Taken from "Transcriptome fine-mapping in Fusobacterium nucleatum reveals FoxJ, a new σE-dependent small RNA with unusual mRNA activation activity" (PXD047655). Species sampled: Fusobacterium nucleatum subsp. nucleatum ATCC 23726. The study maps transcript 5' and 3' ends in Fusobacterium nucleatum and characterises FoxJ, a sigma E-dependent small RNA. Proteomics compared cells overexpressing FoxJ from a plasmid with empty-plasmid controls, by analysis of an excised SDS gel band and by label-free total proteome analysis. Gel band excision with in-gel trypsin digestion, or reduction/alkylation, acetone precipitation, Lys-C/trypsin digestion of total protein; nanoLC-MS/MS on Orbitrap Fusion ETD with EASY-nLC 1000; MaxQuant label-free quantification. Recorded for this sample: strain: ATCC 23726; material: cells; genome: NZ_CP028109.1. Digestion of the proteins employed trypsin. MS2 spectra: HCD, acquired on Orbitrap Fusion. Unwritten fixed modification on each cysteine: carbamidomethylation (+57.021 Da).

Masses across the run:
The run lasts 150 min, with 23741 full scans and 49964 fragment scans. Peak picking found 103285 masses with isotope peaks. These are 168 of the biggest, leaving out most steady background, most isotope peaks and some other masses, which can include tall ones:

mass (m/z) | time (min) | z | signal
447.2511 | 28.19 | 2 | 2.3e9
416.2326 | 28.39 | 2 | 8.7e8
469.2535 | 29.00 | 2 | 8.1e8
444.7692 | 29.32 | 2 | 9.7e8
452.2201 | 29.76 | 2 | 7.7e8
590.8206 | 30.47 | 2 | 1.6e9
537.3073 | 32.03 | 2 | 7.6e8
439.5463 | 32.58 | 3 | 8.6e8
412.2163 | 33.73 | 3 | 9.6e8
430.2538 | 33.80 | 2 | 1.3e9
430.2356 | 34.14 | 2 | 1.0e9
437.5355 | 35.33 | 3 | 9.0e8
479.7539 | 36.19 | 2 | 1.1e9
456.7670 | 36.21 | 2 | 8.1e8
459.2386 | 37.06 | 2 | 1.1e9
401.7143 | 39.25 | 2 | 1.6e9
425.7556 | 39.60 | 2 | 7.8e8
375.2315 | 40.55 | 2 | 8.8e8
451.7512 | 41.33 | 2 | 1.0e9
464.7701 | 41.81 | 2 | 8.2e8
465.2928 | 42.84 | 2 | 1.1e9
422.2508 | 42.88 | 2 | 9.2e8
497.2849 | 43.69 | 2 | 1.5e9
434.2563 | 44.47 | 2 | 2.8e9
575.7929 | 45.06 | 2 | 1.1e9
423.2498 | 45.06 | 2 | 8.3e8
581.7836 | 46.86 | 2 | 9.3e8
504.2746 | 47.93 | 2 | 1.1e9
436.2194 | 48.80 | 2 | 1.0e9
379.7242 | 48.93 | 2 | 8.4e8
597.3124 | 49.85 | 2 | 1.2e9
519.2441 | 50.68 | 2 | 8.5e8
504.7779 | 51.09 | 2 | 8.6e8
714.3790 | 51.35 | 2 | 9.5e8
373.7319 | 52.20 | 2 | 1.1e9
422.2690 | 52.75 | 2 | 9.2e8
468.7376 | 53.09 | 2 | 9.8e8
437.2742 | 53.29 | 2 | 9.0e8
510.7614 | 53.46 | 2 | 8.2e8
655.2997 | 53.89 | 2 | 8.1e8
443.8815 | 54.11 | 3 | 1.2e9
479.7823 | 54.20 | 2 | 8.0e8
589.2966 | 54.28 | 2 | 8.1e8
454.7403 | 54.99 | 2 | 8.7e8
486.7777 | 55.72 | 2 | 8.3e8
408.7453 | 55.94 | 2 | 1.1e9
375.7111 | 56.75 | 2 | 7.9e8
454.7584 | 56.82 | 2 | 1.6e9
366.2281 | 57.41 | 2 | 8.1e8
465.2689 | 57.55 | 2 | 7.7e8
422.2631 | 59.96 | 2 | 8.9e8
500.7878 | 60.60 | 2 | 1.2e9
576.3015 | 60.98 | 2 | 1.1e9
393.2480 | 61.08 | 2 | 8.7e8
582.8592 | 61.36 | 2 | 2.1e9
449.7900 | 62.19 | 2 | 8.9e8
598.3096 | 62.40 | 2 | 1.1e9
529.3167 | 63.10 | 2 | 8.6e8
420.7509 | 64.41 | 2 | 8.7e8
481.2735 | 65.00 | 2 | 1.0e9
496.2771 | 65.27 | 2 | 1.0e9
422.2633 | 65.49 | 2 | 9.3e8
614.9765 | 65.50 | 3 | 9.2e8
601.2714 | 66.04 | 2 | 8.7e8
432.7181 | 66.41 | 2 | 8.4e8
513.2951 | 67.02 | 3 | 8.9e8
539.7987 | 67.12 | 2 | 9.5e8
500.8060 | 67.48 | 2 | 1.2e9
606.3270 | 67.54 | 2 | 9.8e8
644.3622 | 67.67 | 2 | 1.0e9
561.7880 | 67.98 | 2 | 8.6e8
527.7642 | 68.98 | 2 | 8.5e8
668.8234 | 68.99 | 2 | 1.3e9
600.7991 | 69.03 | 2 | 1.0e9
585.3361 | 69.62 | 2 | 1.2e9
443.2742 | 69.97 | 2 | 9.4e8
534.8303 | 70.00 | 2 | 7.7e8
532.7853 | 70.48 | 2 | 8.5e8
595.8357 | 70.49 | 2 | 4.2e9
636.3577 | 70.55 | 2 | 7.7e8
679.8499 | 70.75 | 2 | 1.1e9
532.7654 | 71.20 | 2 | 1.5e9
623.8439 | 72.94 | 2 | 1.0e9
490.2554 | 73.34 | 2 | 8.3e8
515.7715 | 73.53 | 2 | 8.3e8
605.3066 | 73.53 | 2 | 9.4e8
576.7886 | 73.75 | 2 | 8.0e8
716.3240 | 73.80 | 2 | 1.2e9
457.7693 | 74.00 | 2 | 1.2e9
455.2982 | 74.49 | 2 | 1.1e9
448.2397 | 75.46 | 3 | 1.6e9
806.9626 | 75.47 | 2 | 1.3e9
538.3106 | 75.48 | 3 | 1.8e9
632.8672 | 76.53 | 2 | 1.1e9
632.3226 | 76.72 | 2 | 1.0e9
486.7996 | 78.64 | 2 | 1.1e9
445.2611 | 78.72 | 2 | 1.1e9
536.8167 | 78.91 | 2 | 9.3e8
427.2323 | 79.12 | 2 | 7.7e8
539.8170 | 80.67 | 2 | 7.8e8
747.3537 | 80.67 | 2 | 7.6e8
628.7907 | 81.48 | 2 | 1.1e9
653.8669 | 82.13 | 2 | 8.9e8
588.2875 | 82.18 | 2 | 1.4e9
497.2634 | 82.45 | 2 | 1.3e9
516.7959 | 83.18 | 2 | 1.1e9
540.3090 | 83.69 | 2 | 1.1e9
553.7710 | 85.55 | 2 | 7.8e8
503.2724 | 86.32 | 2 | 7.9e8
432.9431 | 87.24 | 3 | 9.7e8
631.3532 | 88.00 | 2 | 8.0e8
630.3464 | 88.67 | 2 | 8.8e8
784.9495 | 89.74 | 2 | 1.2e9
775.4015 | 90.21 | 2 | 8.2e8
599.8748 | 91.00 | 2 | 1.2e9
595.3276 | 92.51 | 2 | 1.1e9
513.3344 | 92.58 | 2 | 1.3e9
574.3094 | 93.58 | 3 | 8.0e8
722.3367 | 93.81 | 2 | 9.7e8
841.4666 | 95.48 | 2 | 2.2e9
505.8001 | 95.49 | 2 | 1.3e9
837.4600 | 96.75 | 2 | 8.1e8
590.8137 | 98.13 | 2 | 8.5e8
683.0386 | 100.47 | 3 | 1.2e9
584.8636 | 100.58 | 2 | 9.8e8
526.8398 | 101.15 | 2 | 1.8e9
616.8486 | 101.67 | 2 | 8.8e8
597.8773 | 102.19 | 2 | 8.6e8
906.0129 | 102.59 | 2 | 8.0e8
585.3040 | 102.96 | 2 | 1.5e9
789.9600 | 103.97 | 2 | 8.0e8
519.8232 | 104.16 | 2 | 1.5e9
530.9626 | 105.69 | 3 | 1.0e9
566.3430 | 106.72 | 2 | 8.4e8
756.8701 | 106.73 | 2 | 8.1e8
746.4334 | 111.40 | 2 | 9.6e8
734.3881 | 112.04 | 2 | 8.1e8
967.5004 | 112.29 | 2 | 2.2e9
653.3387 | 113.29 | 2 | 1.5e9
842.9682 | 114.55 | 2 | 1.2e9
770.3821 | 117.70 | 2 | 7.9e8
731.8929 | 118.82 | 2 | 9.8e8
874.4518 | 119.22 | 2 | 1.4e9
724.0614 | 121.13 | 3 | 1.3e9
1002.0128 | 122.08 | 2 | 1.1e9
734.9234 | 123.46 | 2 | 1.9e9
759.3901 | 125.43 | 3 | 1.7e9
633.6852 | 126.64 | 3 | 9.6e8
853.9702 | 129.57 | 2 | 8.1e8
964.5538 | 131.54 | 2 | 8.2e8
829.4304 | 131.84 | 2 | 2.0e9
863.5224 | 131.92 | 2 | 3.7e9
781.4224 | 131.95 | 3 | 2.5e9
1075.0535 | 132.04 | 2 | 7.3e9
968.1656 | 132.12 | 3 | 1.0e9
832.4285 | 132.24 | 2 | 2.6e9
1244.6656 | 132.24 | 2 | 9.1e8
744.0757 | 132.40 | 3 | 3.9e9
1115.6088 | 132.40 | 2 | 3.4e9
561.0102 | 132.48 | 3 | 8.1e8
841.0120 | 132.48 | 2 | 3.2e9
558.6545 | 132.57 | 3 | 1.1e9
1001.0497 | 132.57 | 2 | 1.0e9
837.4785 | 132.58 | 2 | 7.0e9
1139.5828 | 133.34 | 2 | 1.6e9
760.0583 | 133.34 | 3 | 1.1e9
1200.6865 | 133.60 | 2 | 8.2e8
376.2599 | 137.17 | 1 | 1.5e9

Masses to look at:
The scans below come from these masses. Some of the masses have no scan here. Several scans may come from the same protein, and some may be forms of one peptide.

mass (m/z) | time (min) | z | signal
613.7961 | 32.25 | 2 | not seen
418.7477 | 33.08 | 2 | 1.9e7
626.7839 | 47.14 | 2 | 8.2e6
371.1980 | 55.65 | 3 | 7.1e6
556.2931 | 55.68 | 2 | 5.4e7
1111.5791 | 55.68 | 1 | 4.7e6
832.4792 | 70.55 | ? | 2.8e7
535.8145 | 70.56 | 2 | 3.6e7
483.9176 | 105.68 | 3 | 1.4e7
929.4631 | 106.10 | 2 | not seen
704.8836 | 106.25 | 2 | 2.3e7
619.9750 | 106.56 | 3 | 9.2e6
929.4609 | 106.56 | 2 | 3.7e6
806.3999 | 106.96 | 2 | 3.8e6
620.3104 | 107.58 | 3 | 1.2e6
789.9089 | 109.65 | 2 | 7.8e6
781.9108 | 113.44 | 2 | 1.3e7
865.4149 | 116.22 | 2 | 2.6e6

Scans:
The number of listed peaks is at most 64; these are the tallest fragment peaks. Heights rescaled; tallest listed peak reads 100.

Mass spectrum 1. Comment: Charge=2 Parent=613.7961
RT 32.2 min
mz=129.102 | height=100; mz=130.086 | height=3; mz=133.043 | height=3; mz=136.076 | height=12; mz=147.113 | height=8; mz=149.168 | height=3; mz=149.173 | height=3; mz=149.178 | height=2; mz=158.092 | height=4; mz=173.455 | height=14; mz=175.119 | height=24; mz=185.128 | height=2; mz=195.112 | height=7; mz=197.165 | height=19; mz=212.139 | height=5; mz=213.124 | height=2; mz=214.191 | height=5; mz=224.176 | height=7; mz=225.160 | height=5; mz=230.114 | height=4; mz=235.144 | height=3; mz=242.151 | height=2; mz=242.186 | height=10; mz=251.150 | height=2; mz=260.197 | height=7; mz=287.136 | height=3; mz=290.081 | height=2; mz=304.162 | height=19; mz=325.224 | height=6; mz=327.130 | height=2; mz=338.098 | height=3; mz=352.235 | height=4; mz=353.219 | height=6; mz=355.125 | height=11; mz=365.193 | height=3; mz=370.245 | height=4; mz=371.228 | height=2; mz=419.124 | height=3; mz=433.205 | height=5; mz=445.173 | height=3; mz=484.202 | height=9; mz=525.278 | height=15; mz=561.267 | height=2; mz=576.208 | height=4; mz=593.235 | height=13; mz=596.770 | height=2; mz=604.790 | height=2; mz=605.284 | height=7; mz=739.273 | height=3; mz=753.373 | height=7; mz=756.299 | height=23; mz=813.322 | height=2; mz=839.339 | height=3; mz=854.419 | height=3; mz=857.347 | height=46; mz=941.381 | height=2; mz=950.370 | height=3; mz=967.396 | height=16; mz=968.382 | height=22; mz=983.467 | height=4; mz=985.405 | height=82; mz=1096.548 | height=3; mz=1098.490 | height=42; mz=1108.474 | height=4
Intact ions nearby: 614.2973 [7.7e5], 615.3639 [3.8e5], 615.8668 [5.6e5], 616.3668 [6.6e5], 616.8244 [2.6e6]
Possible sequences:
* KIQTYCEER - 0.99
Assignments:
175.119  y1
304.162  y2
433.205  y3
593.235  y4
756.299  y5
857.347  y6
985.405  y7
1098.490  y8
242.186  b2
370.245  b3
158.092  y1-NH3
287.136  y2-NH3
576.208  y4-NH3
739.273  y5-NH3
839.339  y6-H2O
967.396  y7-H2O
968.382  y7-NH3
484.202  y7-H2O^2+
224.176  b2-H2O
225.160  b2-NH3
352.235  b3-H2O
353.219  b3-NH3
214.191  a2
604.790  precursor-H2O^2+
605.284  precursor-NH3^2+
230.114  internal-QT
242.151  internal-IQ
290.081  internal-CE
419.124  internal-CEE
133.043  C(cam) immonium
136.076  Y immonium

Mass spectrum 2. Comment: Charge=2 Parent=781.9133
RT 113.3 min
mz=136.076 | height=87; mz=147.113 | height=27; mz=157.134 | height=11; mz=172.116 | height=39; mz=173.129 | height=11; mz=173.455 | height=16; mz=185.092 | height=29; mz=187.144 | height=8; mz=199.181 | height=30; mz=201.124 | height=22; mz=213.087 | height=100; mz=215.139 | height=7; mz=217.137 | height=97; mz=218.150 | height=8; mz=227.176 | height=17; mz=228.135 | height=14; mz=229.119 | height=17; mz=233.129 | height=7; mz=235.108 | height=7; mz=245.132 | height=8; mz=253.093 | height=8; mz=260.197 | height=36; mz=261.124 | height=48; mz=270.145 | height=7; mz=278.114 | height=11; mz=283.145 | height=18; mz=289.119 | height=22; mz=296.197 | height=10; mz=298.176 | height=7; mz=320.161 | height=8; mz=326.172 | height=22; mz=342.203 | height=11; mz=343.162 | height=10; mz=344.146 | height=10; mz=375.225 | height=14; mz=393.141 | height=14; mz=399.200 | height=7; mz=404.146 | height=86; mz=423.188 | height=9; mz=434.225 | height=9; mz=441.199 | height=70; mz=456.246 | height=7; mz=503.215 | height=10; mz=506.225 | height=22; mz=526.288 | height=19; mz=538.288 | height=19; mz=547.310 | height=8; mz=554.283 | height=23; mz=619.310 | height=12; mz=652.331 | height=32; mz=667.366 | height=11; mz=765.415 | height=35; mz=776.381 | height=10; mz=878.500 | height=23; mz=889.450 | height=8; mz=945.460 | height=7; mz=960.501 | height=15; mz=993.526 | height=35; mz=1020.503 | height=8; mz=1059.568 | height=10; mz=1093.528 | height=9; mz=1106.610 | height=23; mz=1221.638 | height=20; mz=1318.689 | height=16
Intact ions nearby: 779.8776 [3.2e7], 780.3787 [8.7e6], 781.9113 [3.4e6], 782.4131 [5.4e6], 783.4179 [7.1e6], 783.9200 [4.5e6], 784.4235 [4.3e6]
Possible sequences:
* MIPDIDILNYDIK - 0.99
Assignments:
147.113  y1
260.197  y2
375.225  y3
538.288  y4
652.331  y5
765.415  y6
878.500  y7
993.526  y8
1106.610  y9
1221.638  y10
1318.689  y11
245.132  b2
217.137  a2
326.172  internal-IPD
342.203  internal-IDI
344.146  internal-DID
393.141  internal-NYD
441.199  internal-PDID
456.246  internal-DILN
506.225  internal-LNYD
554.283  internal-PDIDI
667.366  internal-PDIDIL
136.076  Y immonium

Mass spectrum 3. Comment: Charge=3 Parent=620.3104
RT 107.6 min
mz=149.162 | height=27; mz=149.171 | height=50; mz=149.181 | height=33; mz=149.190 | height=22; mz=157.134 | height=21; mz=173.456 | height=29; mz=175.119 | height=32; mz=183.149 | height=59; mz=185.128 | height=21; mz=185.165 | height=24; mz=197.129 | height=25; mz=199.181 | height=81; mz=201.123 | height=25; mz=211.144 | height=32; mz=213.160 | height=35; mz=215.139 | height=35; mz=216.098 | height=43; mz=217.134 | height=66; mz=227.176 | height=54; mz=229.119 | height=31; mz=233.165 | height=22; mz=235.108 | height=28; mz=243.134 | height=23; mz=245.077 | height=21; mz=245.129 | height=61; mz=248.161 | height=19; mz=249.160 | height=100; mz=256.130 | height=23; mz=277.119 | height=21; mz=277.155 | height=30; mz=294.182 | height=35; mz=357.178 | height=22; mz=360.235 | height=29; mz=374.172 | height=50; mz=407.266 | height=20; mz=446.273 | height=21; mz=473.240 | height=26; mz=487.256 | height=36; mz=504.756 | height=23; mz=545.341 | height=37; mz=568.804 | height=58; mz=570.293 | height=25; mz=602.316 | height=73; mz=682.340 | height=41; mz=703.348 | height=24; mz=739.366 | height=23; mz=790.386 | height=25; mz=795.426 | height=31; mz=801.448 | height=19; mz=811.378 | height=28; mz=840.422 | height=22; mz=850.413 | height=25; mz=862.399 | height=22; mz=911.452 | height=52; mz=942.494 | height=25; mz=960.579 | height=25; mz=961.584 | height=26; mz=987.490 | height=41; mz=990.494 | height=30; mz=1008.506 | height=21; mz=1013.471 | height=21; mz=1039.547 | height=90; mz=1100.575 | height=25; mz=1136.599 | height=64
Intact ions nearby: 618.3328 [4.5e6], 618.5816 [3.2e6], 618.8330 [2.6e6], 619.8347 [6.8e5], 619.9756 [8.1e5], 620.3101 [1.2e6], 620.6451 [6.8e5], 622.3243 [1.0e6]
Possible sequences:
* MSQLDFPPFLDEYKK as its M+1 isotope - 0.90
Assignments:
682.340  y5
795.426  y6
942.494  y7
1039.547  y8
1136.599  y9
568.804  y9^2+

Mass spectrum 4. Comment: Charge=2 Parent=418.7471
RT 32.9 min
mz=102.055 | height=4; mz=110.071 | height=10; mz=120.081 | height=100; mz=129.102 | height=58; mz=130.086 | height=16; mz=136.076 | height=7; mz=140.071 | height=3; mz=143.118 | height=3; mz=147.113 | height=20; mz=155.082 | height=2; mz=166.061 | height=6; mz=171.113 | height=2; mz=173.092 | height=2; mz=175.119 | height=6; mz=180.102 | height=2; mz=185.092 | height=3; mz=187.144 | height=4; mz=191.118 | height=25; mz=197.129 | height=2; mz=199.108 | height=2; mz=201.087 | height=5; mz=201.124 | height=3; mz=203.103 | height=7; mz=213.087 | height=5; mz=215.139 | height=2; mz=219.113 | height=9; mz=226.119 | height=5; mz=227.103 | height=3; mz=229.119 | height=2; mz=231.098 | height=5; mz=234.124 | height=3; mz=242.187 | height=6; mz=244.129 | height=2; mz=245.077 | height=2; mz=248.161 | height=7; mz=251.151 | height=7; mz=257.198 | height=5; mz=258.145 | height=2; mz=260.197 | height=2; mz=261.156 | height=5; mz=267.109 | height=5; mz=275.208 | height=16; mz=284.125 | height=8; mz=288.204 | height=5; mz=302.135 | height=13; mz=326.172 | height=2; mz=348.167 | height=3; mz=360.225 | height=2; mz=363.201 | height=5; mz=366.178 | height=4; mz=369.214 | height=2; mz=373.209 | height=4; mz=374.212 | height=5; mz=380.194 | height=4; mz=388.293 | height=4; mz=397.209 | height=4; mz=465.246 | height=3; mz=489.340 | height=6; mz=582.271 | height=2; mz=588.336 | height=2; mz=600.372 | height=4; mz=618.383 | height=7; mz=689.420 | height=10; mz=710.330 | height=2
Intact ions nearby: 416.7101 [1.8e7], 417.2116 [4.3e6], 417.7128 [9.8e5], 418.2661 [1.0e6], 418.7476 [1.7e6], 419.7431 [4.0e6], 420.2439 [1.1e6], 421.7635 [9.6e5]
Possible sequences:
* FAETIKK - 0.99
Assignments:
147.113  y1
275.208  y2
388.293  y3
489.340  y4
618.383  y5
689.420  y6
219.113  b2
129.102  y1-H2O
130.086  y1-NH3
257.198  y2-H2O
600.372  y5-H2O
191.118  a2
173.092  internal-AE-CO
187.144  internal-TI-CO
197.129  internal-TI-H2O
201.087  internal-AE
203.103  internal-ET-CO
213.087  internal-ET-H2O
215.139  internal-TI
231.098  internal-ET
242.187  internal-IK
284.125  internal-AET-H2O
302.135  internal-AET
102.055  E immonium
120.081  F immonium

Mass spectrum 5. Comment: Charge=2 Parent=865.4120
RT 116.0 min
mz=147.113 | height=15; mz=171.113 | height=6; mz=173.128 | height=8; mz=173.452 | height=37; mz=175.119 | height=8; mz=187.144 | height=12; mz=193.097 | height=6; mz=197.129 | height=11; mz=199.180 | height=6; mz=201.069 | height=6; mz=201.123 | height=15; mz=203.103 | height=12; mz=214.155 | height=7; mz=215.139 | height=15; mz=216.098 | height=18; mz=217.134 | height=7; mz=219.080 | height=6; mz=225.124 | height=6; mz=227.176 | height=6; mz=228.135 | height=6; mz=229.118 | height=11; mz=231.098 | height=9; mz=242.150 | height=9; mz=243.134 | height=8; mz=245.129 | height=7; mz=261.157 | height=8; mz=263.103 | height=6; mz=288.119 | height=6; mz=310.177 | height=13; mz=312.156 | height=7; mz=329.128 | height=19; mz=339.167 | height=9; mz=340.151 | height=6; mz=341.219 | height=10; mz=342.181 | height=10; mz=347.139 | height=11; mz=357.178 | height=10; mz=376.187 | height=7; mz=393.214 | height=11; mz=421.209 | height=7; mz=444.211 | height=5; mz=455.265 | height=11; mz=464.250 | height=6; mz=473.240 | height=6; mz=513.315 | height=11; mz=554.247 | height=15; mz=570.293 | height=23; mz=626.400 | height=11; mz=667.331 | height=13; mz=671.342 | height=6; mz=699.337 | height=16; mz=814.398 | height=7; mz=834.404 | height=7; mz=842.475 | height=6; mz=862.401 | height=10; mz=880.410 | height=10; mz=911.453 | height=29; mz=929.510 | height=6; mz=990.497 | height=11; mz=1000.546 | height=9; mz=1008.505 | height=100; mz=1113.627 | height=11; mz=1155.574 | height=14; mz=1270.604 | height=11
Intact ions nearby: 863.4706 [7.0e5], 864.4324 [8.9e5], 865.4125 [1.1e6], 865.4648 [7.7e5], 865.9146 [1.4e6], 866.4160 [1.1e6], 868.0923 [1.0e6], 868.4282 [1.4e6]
Possible sequences:
* MSQLDFPPFLDEYK - 0.99
Assignments:
147.113  y1
310.177  y2
554.247  y4
667.331  y5
814.398  y6
911.453  y7
1008.505  y8
1155.574  y9
1270.604  y10
219.080  b2
347.139  b3
421.209  y3-H2O
990.497  y8-H2O
201.069  b2-H2O
329.128  b3-H2O
342.181  internal-FPP
357.178  internal-QLD
376.187  internal-LDF
444.211  internal-SQLD
455.265  internal-PPFL
473.240  internal-LDFP
570.293  internal-PPFLD
699.337  internal-PPFLDE

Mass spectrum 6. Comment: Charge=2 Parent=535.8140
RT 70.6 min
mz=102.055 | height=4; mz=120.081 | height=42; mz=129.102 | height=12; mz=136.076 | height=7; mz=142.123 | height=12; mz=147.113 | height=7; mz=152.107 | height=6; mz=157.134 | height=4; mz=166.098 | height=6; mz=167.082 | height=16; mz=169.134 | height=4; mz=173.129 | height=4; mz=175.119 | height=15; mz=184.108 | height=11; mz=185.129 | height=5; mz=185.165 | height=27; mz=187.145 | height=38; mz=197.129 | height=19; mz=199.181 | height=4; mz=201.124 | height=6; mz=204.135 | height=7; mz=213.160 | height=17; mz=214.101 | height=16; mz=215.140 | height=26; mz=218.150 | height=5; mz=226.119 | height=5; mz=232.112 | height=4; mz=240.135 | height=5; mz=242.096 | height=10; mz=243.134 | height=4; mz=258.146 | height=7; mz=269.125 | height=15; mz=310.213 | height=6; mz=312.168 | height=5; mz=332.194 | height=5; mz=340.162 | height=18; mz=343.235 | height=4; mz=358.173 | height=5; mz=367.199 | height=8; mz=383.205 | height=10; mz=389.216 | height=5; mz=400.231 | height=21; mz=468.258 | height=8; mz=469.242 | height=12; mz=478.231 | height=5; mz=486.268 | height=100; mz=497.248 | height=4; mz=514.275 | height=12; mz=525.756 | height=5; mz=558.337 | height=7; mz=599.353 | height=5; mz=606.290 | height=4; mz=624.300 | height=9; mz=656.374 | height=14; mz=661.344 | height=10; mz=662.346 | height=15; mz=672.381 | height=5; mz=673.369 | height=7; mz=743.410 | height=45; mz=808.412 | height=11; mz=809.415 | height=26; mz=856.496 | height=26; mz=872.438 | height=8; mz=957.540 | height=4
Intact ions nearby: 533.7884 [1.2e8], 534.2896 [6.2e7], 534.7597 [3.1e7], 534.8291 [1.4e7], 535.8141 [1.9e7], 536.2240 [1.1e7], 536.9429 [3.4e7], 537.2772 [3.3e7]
Possible sequences:
* LTLSGLPGNAK - 0.99
Assignments:
147.113  y1
218.150  y2
332.194  y3
389.216  y4
486.268  y5
599.353  y6
656.374  y7
743.410  y8
856.496  y9
957.540  y10
215.140  b2
129.102  y1-H2O
201.124  y2-NH3
469.242  y5-NH3
197.129  b2-H2O
310.213  b3-H2O
187.145  a2
240.135  internal-LSG-H2O
258.146  internal-LSG
269.125  internal-PGN
340.162  internal-PGNA

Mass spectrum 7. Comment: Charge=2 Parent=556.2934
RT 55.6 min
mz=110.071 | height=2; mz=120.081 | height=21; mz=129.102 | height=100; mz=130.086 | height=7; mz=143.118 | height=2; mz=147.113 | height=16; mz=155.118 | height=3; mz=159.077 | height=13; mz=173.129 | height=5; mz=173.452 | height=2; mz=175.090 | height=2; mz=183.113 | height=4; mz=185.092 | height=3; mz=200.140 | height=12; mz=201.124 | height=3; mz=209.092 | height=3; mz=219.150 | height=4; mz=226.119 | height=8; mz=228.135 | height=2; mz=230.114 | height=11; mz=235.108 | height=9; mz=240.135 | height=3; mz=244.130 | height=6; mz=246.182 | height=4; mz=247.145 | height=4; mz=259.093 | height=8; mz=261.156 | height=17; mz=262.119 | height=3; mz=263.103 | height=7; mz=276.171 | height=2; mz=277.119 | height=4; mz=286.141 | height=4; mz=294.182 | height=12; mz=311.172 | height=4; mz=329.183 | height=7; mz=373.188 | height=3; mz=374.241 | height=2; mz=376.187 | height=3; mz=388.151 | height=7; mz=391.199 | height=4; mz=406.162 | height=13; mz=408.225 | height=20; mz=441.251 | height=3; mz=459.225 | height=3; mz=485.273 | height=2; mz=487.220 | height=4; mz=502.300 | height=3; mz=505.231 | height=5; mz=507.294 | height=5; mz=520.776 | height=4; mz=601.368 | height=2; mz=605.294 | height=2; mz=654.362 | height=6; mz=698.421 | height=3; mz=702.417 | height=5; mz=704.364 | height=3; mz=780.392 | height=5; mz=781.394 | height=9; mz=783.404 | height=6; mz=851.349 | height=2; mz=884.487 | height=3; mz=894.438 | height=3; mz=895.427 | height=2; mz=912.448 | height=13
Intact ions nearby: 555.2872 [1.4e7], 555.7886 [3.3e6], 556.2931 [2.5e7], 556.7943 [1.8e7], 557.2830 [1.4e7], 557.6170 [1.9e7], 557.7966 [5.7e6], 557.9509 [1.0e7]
Possible sequences:
* AKEEFVFNK - 0.99
Assignments:
147.113  y1
261.156  y2
408.225  y3
507.294  y4
654.362  y5
783.404  y6
912.448  y7
520.776  y8^2+
200.140  b2
329.183  b3
605.294  b5
704.364  b6
129.102  y1-H2O
130.086  y1-NH3
244.130  y2-NH3
391.199  y3-NH3
894.438  y7-H2O
895.427  y7-NH3
183.113  b2-NH3
311.172  b3-H2O
376.187  internal-EFV
388.151  internal-EEF-H2O
406.162  internal-EEF
505.231  internal-EEFV
120.081  F immonium

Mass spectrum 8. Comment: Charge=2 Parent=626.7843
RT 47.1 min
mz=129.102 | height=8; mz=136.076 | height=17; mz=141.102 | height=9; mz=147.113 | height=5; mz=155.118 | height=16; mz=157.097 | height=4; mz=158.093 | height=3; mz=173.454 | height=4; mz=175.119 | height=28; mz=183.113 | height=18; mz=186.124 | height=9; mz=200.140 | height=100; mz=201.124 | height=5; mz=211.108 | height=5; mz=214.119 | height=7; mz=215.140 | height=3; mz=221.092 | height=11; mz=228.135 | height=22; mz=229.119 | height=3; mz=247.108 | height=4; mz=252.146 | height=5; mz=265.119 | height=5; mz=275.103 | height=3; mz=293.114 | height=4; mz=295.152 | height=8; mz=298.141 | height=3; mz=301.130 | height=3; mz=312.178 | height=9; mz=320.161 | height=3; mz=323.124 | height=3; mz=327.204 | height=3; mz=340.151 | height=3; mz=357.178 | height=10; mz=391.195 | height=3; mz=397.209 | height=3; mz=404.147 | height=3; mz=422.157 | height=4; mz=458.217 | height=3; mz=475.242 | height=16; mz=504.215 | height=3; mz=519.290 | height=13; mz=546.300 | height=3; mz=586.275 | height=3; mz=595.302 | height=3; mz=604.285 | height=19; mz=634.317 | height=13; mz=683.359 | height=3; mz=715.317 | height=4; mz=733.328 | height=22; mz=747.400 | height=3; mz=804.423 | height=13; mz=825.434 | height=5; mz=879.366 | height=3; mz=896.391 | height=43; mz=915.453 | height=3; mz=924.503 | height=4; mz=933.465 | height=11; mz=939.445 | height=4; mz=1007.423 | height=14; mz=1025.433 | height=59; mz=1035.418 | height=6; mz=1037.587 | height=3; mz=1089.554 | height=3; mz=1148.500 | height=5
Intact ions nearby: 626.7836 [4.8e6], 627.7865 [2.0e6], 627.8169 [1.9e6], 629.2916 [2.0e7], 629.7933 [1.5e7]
Possible sequences:
* NIEYEEYHR - 0.99
Assignments:
175.119  y1
312.178  y2
475.242  y3
604.285  y4
733.328  y5
896.391  y6
1025.433  y7
228.135  b2
357.178  b3
158.093  y1-NH3
295.152  y2-NH3
458.217  y3-NH3
586.275  y4-H2O
715.317  y5-H2O
879.366  y6-NH3
1007.423  y7-H2O
504.215  y7-H2O^2+
211.108  b2-NH3
340.151  b3-NH3
200.140  a2
265.119  internal-EY-CO
275.103  internal-EY-H2O
293.114  internal-EY
301.130  internal-YH
404.147  internal-EYE-H2O
422.157  internal-EYE
136.076  Y immonium

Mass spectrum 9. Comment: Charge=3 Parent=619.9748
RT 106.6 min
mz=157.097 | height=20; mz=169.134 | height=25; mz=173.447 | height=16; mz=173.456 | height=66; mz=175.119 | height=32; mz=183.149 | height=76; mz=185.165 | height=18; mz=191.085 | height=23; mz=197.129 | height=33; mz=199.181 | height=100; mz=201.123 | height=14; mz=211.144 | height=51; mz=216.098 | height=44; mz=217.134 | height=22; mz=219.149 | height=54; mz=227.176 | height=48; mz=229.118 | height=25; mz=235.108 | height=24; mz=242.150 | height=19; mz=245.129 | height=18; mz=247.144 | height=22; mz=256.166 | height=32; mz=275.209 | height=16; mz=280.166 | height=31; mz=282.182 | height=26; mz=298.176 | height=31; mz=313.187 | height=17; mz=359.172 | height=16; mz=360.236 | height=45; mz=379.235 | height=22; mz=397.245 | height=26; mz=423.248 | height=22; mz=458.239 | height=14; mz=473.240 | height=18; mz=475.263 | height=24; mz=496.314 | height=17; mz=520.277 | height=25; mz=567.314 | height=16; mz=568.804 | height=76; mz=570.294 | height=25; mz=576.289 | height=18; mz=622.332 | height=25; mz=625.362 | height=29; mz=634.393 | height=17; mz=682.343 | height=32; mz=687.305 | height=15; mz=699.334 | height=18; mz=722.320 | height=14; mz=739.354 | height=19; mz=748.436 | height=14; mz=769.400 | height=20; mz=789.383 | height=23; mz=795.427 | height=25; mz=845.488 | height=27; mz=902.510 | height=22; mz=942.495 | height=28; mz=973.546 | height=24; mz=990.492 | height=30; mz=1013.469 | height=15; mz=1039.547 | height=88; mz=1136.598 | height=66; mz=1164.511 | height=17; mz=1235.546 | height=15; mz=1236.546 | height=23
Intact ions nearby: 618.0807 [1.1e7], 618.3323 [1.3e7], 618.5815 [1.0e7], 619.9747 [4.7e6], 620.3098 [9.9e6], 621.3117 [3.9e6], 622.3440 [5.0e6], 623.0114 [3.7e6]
Compared with scan 5, the neutral mass is about 128.09 Da heavier. Shifted by that mass: that scan's y1 to 275.209 (y2 here), y4 to 682.343 (y5 here), y5 to 795.427 (y6 here), y6 to 942.495 (y7 here), y7 to 1039.547 (y8 here).
Possible sequences:
* MSQLDFPPFLDEYKK - 0.99
Assignments:
275.209  y2
567.314  y4
682.343  y5
795.427  y6
942.495  y7
1039.547  y8
520.277  y8^2+
1136.598  y9
568.804  y9^2+
722.320  b6
191.085  a2
473.240  internal-LDFP
570.294  internal-PPFLD
699.334  internal-PPFLDE
Probable second peptide in the scan: GVVLPAGGHGVYINMDEFFDGKR, 4+, precursor 620.31. Ions: b2 157.097, y1 175.119, b3 256.166, y3 360.236, y4 475.263, y5 622.332, y6 769.400, y8 1013.469

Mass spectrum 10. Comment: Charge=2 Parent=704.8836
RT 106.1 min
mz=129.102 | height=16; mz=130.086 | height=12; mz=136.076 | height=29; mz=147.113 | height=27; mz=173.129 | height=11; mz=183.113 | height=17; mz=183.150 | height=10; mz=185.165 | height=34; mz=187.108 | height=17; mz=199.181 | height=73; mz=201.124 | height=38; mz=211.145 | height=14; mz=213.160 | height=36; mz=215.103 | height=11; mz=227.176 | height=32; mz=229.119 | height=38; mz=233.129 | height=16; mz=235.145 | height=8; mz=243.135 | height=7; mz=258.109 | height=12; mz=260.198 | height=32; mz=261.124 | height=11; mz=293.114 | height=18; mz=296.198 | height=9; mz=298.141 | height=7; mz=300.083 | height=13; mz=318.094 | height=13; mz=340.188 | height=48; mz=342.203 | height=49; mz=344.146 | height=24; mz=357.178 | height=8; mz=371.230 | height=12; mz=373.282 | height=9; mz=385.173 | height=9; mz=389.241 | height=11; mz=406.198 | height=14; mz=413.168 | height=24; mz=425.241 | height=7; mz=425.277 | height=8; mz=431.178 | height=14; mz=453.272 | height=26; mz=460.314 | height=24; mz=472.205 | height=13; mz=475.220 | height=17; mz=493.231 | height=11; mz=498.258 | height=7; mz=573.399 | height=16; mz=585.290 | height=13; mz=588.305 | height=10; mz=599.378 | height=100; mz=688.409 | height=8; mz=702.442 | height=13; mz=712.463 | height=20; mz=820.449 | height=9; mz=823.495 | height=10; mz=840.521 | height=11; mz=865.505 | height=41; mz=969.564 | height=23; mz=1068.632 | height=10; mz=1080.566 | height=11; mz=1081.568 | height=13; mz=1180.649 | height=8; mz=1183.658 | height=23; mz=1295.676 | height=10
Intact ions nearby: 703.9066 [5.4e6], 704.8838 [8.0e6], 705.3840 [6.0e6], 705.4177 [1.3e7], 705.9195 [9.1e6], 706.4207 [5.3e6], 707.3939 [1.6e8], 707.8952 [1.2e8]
Possible sequences:
* IDDSIYELSLLK - 0.99
Assignments:
147.113  y1
260.198  y2
373.282  y3
460.314  y4
573.399  y5
702.442  y6
865.505  y7
1180.649  y10
1295.676  y11
229.119  b2
344.146  b3
431.178  b4
129.102  y1-H2O
130.086  y1-NH3
413.168  b4-H2O
201.124  a2
300.083  internal-DDS-H2O
318.094  internal-DDS
406.198  internal-IYE
493.231  internal-SIYE
136.076  Y immonium
Probable second peptide in the scan: ILDVEQLPLEIK, 2+, precursor 705.42. Ions: b2 227.176, b3 342.203, y3 389.241, y5 599.378, y6 712.463, y7 840.521, y8 969.564, y9 1068.632, y10 1183.658

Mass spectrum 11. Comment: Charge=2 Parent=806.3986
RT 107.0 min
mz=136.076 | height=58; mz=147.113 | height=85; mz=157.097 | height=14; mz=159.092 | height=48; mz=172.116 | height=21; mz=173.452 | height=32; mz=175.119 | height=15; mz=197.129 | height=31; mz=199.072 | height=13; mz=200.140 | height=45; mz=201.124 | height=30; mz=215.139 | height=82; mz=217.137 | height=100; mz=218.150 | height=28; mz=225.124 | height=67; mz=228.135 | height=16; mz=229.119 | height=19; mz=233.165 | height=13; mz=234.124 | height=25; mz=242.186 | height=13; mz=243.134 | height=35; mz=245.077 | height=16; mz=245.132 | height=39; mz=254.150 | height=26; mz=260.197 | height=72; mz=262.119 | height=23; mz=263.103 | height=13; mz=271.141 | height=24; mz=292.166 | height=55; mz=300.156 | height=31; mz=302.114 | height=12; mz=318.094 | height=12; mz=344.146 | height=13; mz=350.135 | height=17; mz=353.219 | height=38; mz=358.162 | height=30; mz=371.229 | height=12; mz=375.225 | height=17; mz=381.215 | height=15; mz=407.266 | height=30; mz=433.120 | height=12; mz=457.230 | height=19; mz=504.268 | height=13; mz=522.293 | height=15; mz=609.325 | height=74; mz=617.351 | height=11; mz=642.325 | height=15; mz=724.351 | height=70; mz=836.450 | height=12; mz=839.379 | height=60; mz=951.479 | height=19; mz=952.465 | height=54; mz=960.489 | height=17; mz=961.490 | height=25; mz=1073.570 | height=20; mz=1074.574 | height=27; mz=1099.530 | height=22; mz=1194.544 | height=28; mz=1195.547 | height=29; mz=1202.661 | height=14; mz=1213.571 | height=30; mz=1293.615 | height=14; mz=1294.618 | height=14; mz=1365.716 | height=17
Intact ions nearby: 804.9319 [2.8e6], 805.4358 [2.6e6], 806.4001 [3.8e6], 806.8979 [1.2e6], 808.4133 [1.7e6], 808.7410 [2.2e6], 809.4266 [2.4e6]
Possible sequences:
* ELGVNFIDN[+0.9840]SDFLK - 0.99
Assignments:
147.113  y1
260.197  y2
407.266  y3
522.293  y4
609.325  y5
724.351  y6
839.379  y7
952.465  y8
1099.530  y9
1213.571  y10
243.134  b2
300.156  b3
242.186  y2-H2O
225.124  b2-H2O
381.215  b4-H2O
642.325  b6-H2O
215.139  a2
157.097  internal-GV
201.124  internal-ID-CO
229.119  internal-ID
234.124  internal-NF-CO
262.119  internal-NF
263.103  internal-DF
271.141  internal-GVN
318.094  internal-DN[+0.9840]S
344.146  internal-IDN[+0.9840]
350.135  internal-SDF
433.120  internal-DN[+0.9840]SD

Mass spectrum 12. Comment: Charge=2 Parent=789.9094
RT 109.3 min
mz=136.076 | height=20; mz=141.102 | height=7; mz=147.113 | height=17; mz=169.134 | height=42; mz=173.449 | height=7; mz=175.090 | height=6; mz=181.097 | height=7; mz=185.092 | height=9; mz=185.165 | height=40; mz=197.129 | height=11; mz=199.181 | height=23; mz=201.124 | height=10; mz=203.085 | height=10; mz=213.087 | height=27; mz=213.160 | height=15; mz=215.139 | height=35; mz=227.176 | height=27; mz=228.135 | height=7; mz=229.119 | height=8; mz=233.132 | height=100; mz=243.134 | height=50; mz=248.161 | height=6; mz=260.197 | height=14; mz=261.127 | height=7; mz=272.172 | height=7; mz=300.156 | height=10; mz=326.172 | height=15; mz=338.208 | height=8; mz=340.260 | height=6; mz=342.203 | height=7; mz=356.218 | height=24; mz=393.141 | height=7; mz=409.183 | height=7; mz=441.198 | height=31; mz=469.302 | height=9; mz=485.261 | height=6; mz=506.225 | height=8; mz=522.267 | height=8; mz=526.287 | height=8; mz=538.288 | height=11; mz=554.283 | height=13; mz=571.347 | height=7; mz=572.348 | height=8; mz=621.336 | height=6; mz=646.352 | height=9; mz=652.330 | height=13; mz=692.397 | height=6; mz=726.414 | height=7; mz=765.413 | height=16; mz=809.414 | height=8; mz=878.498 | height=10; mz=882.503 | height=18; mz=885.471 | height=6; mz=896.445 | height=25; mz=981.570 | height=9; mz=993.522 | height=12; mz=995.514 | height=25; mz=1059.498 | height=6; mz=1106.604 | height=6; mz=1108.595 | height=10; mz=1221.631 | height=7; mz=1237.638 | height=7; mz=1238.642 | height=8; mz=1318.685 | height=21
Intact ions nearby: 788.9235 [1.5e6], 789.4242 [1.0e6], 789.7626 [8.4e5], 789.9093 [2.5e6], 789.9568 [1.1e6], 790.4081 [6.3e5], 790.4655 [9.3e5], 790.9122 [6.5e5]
Against scan 2, this peptide measures about 15.99 Da heavier. The peaks in common include scan 2's y4, y5, y6, y7, y8, y9, y10 and y11. Shifted by that mass: scan 2's b2 to 261.127.
Possible sequences:
* M[+15.9949]IPDIDILNYDIK - 0.99
Assignments:
147.113  y1
260.197  y2
538.288  y4
652.330  y5
765.413  y6
878.498  y7
993.522  y8
1106.604  y9
1221.631  y10
1318.685  y11
261.127  b2
197.129  b2-CH4SO
233.132  a2
326.172  internal-IPD
342.203  internal-IDI
393.141  internal-NYD
441.198  internal-PDID
506.225  internal-LNYD
554.283  internal-PDIDI
136.076  Y immonium
Probable second peptide in the scan: EILELVGVHDILTK, 2+, precursor 789.96. Ions: b2 243.134, y2 248.161, b3 356.218, b4 485.261, y6 726.414, y8 882.503, y9 981.570

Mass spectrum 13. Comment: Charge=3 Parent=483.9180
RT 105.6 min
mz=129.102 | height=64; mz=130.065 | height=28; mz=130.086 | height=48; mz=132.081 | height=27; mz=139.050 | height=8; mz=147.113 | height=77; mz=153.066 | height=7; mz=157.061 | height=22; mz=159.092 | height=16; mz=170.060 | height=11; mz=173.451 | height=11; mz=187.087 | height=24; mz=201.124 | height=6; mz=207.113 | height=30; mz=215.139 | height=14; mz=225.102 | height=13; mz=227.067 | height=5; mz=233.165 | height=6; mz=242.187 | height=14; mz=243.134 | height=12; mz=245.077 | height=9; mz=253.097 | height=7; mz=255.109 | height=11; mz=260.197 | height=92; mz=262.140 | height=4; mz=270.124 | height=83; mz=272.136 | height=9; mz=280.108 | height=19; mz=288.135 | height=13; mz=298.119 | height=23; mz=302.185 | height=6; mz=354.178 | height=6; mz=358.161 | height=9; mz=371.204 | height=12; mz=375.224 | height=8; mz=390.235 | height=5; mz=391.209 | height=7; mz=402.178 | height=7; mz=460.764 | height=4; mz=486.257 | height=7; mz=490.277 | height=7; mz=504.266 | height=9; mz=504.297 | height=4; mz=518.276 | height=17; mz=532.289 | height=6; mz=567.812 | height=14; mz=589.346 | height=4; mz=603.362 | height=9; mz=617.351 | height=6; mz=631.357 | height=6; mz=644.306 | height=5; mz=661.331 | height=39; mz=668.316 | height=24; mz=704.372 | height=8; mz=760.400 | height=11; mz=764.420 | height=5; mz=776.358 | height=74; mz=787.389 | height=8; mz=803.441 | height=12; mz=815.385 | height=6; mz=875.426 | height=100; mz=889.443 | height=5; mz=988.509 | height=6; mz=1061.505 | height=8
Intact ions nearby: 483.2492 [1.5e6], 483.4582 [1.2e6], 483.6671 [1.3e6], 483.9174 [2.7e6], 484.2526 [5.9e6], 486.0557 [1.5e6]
Possible sequences:
* EWVDRFIEDLK - 0.99
Assignments:
147.113  y1
260.197  y2
375.224  y3
504.266  y4
617.351  y5
764.420  y6
460.764  y7^2+
518.276  y8^2+
567.812  y9^2+
129.102  y1-H2O
130.086  y1-NH3
242.187  y2-H2O
486.257  y4-H2O
298.119  b2-H2O
668.316  b5-H2O
815.385  b6-H2O
288.135  a2
358.161  internal-IED
371.204  internal-VDR
532.289  internal-DRFI
159.092  W immonium

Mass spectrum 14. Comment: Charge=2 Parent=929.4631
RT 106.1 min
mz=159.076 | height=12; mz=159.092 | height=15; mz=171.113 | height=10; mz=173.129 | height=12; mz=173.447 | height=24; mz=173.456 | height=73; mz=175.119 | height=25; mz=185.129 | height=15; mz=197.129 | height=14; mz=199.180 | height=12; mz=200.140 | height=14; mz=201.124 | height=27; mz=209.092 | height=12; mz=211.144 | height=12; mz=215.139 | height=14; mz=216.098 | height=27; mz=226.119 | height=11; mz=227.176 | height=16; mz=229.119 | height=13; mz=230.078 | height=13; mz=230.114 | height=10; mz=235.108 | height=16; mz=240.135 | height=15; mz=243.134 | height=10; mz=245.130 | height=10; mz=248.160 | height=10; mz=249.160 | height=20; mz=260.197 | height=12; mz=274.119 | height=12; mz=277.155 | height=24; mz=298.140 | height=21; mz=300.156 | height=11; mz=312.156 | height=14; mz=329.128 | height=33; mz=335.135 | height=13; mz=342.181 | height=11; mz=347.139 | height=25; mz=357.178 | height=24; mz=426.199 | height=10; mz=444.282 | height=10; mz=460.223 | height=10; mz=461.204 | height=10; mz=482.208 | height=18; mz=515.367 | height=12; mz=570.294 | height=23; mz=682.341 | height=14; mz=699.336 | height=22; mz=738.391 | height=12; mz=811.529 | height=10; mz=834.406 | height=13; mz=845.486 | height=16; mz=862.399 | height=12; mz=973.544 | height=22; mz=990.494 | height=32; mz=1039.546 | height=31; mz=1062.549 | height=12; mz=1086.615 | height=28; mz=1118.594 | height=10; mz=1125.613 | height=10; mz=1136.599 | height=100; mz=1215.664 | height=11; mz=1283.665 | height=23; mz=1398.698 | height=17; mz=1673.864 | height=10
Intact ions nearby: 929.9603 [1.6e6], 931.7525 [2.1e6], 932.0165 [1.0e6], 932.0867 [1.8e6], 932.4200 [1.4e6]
The same neutral mass as scan 9, in a different charge state and at about the same time. The peaks in common include scan 9's y5, y8 and y9.
Possible sequences:
* MSQLDFPPFLDEYKK - 0.90
Assignments:
682.341  y5
1039.546  y8
1136.599  y9
1283.665  y10
1398.698  y11
347.139  b3
460.223  b4
1118.594  y9-H2O
329.128  b3-H2O
342.181  internal-FPP
357.178  internal-QLD
570.294  internal-PPFLD
699.336  internal-PPFLDE

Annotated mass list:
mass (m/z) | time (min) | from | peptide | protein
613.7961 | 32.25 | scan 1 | KIQTYCEER | AlgX/AlgJ SGNH hydrolase-like domain-containing protein (D5RFF2)
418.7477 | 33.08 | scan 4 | FAETIKK | AlgX/AlgJ SGNH hydrolase-like domain-containing protein (D5RFF2)
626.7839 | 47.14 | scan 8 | NIEYEEYHR | AlgX/AlgJ SGNH hydrolase-like domain-containing protein (D5RFF2)
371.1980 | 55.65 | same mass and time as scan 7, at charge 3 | AKEEFVFNK | AlgX/AlgJ SGNH hydrolase-like domain-containing protein (D5RFF2)
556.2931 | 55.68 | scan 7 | AKEEFVFNK | AlgX/AlgJ SGNH hydrolase-like domain-containing protein (D5RFF2)
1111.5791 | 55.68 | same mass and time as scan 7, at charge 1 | AKEEFVFNK | AlgX/AlgJ SGNH hydrolase-like domain-containing protein (D5RFF2)
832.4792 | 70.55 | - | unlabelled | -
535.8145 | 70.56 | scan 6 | LTLSGLPGNAK | AlgX/AlgJ SGNH hydrolase-like domain-containing protein (D5RFF2)
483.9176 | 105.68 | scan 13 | EWVDRFIEDLK | AlgX/AlgJ SGNH hydrolase-like domain-containing protein (D5RFF2)
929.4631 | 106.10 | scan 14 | MSQLDFPPFLDEYKK | AlgX/AlgJ SGNH hydrolase-like domain-containing protein (D5RFF2)
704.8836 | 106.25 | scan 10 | IDDSIYELSLLK | AlgX/AlgJ SGNH hydrolase-like domain-containing protein (D5RFF2)
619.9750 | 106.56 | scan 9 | MSQLDFPPFLDEYKK | AlgX/AlgJ SGNH hydrolase-like domain-containing protein (D5RFF2)
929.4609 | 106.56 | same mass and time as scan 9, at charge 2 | MSQLDFPPFLDEYKK | AlgX/AlgJ SGNH hydrolase-like domain-containing protein (D5RFF2)
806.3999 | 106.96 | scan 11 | ELGVNFIDN[+0.9840]SDFLK | AlgX/AlgJ SGNH hydrolase-like domain-containing protein (D5RFF2)
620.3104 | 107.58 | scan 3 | MSQLDFPPFLDEYKK as its M+1 isotope | AlgX/AlgJ SGNH hydrolase-like domain-containing protein (D5RFF2)
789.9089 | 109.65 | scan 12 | M[+15.9949]IPDIDILNYDIK | AlgX/AlgJ SGNH hydrolase-like domain-containing protein (D5RFF2)
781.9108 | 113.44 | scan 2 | MIPDIDILNYDIK | AlgX/AlgJ SGNH hydrolase-like domain-containing protein (D5RFF2)
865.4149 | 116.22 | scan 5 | MSQLDFPPFLDEYK | AlgX/AlgJ SGNH hydrolase-like domain-containing protein (D5RFF2)

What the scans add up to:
- Scans 1, 2, 3, 4, 5, 6, 7, 8, 9, 10, 11, 12, 13 and 14: 11 peptides of AlgX/AlgJ SGNH hydrolase-like domain-containing protein (HMPREF0397_1937, D5RFF2). These scans cover residues 105-113, 115-129, 158-182, 185-193, 362-376, 381-393, 405-415 and 431-442 of its 465 residues.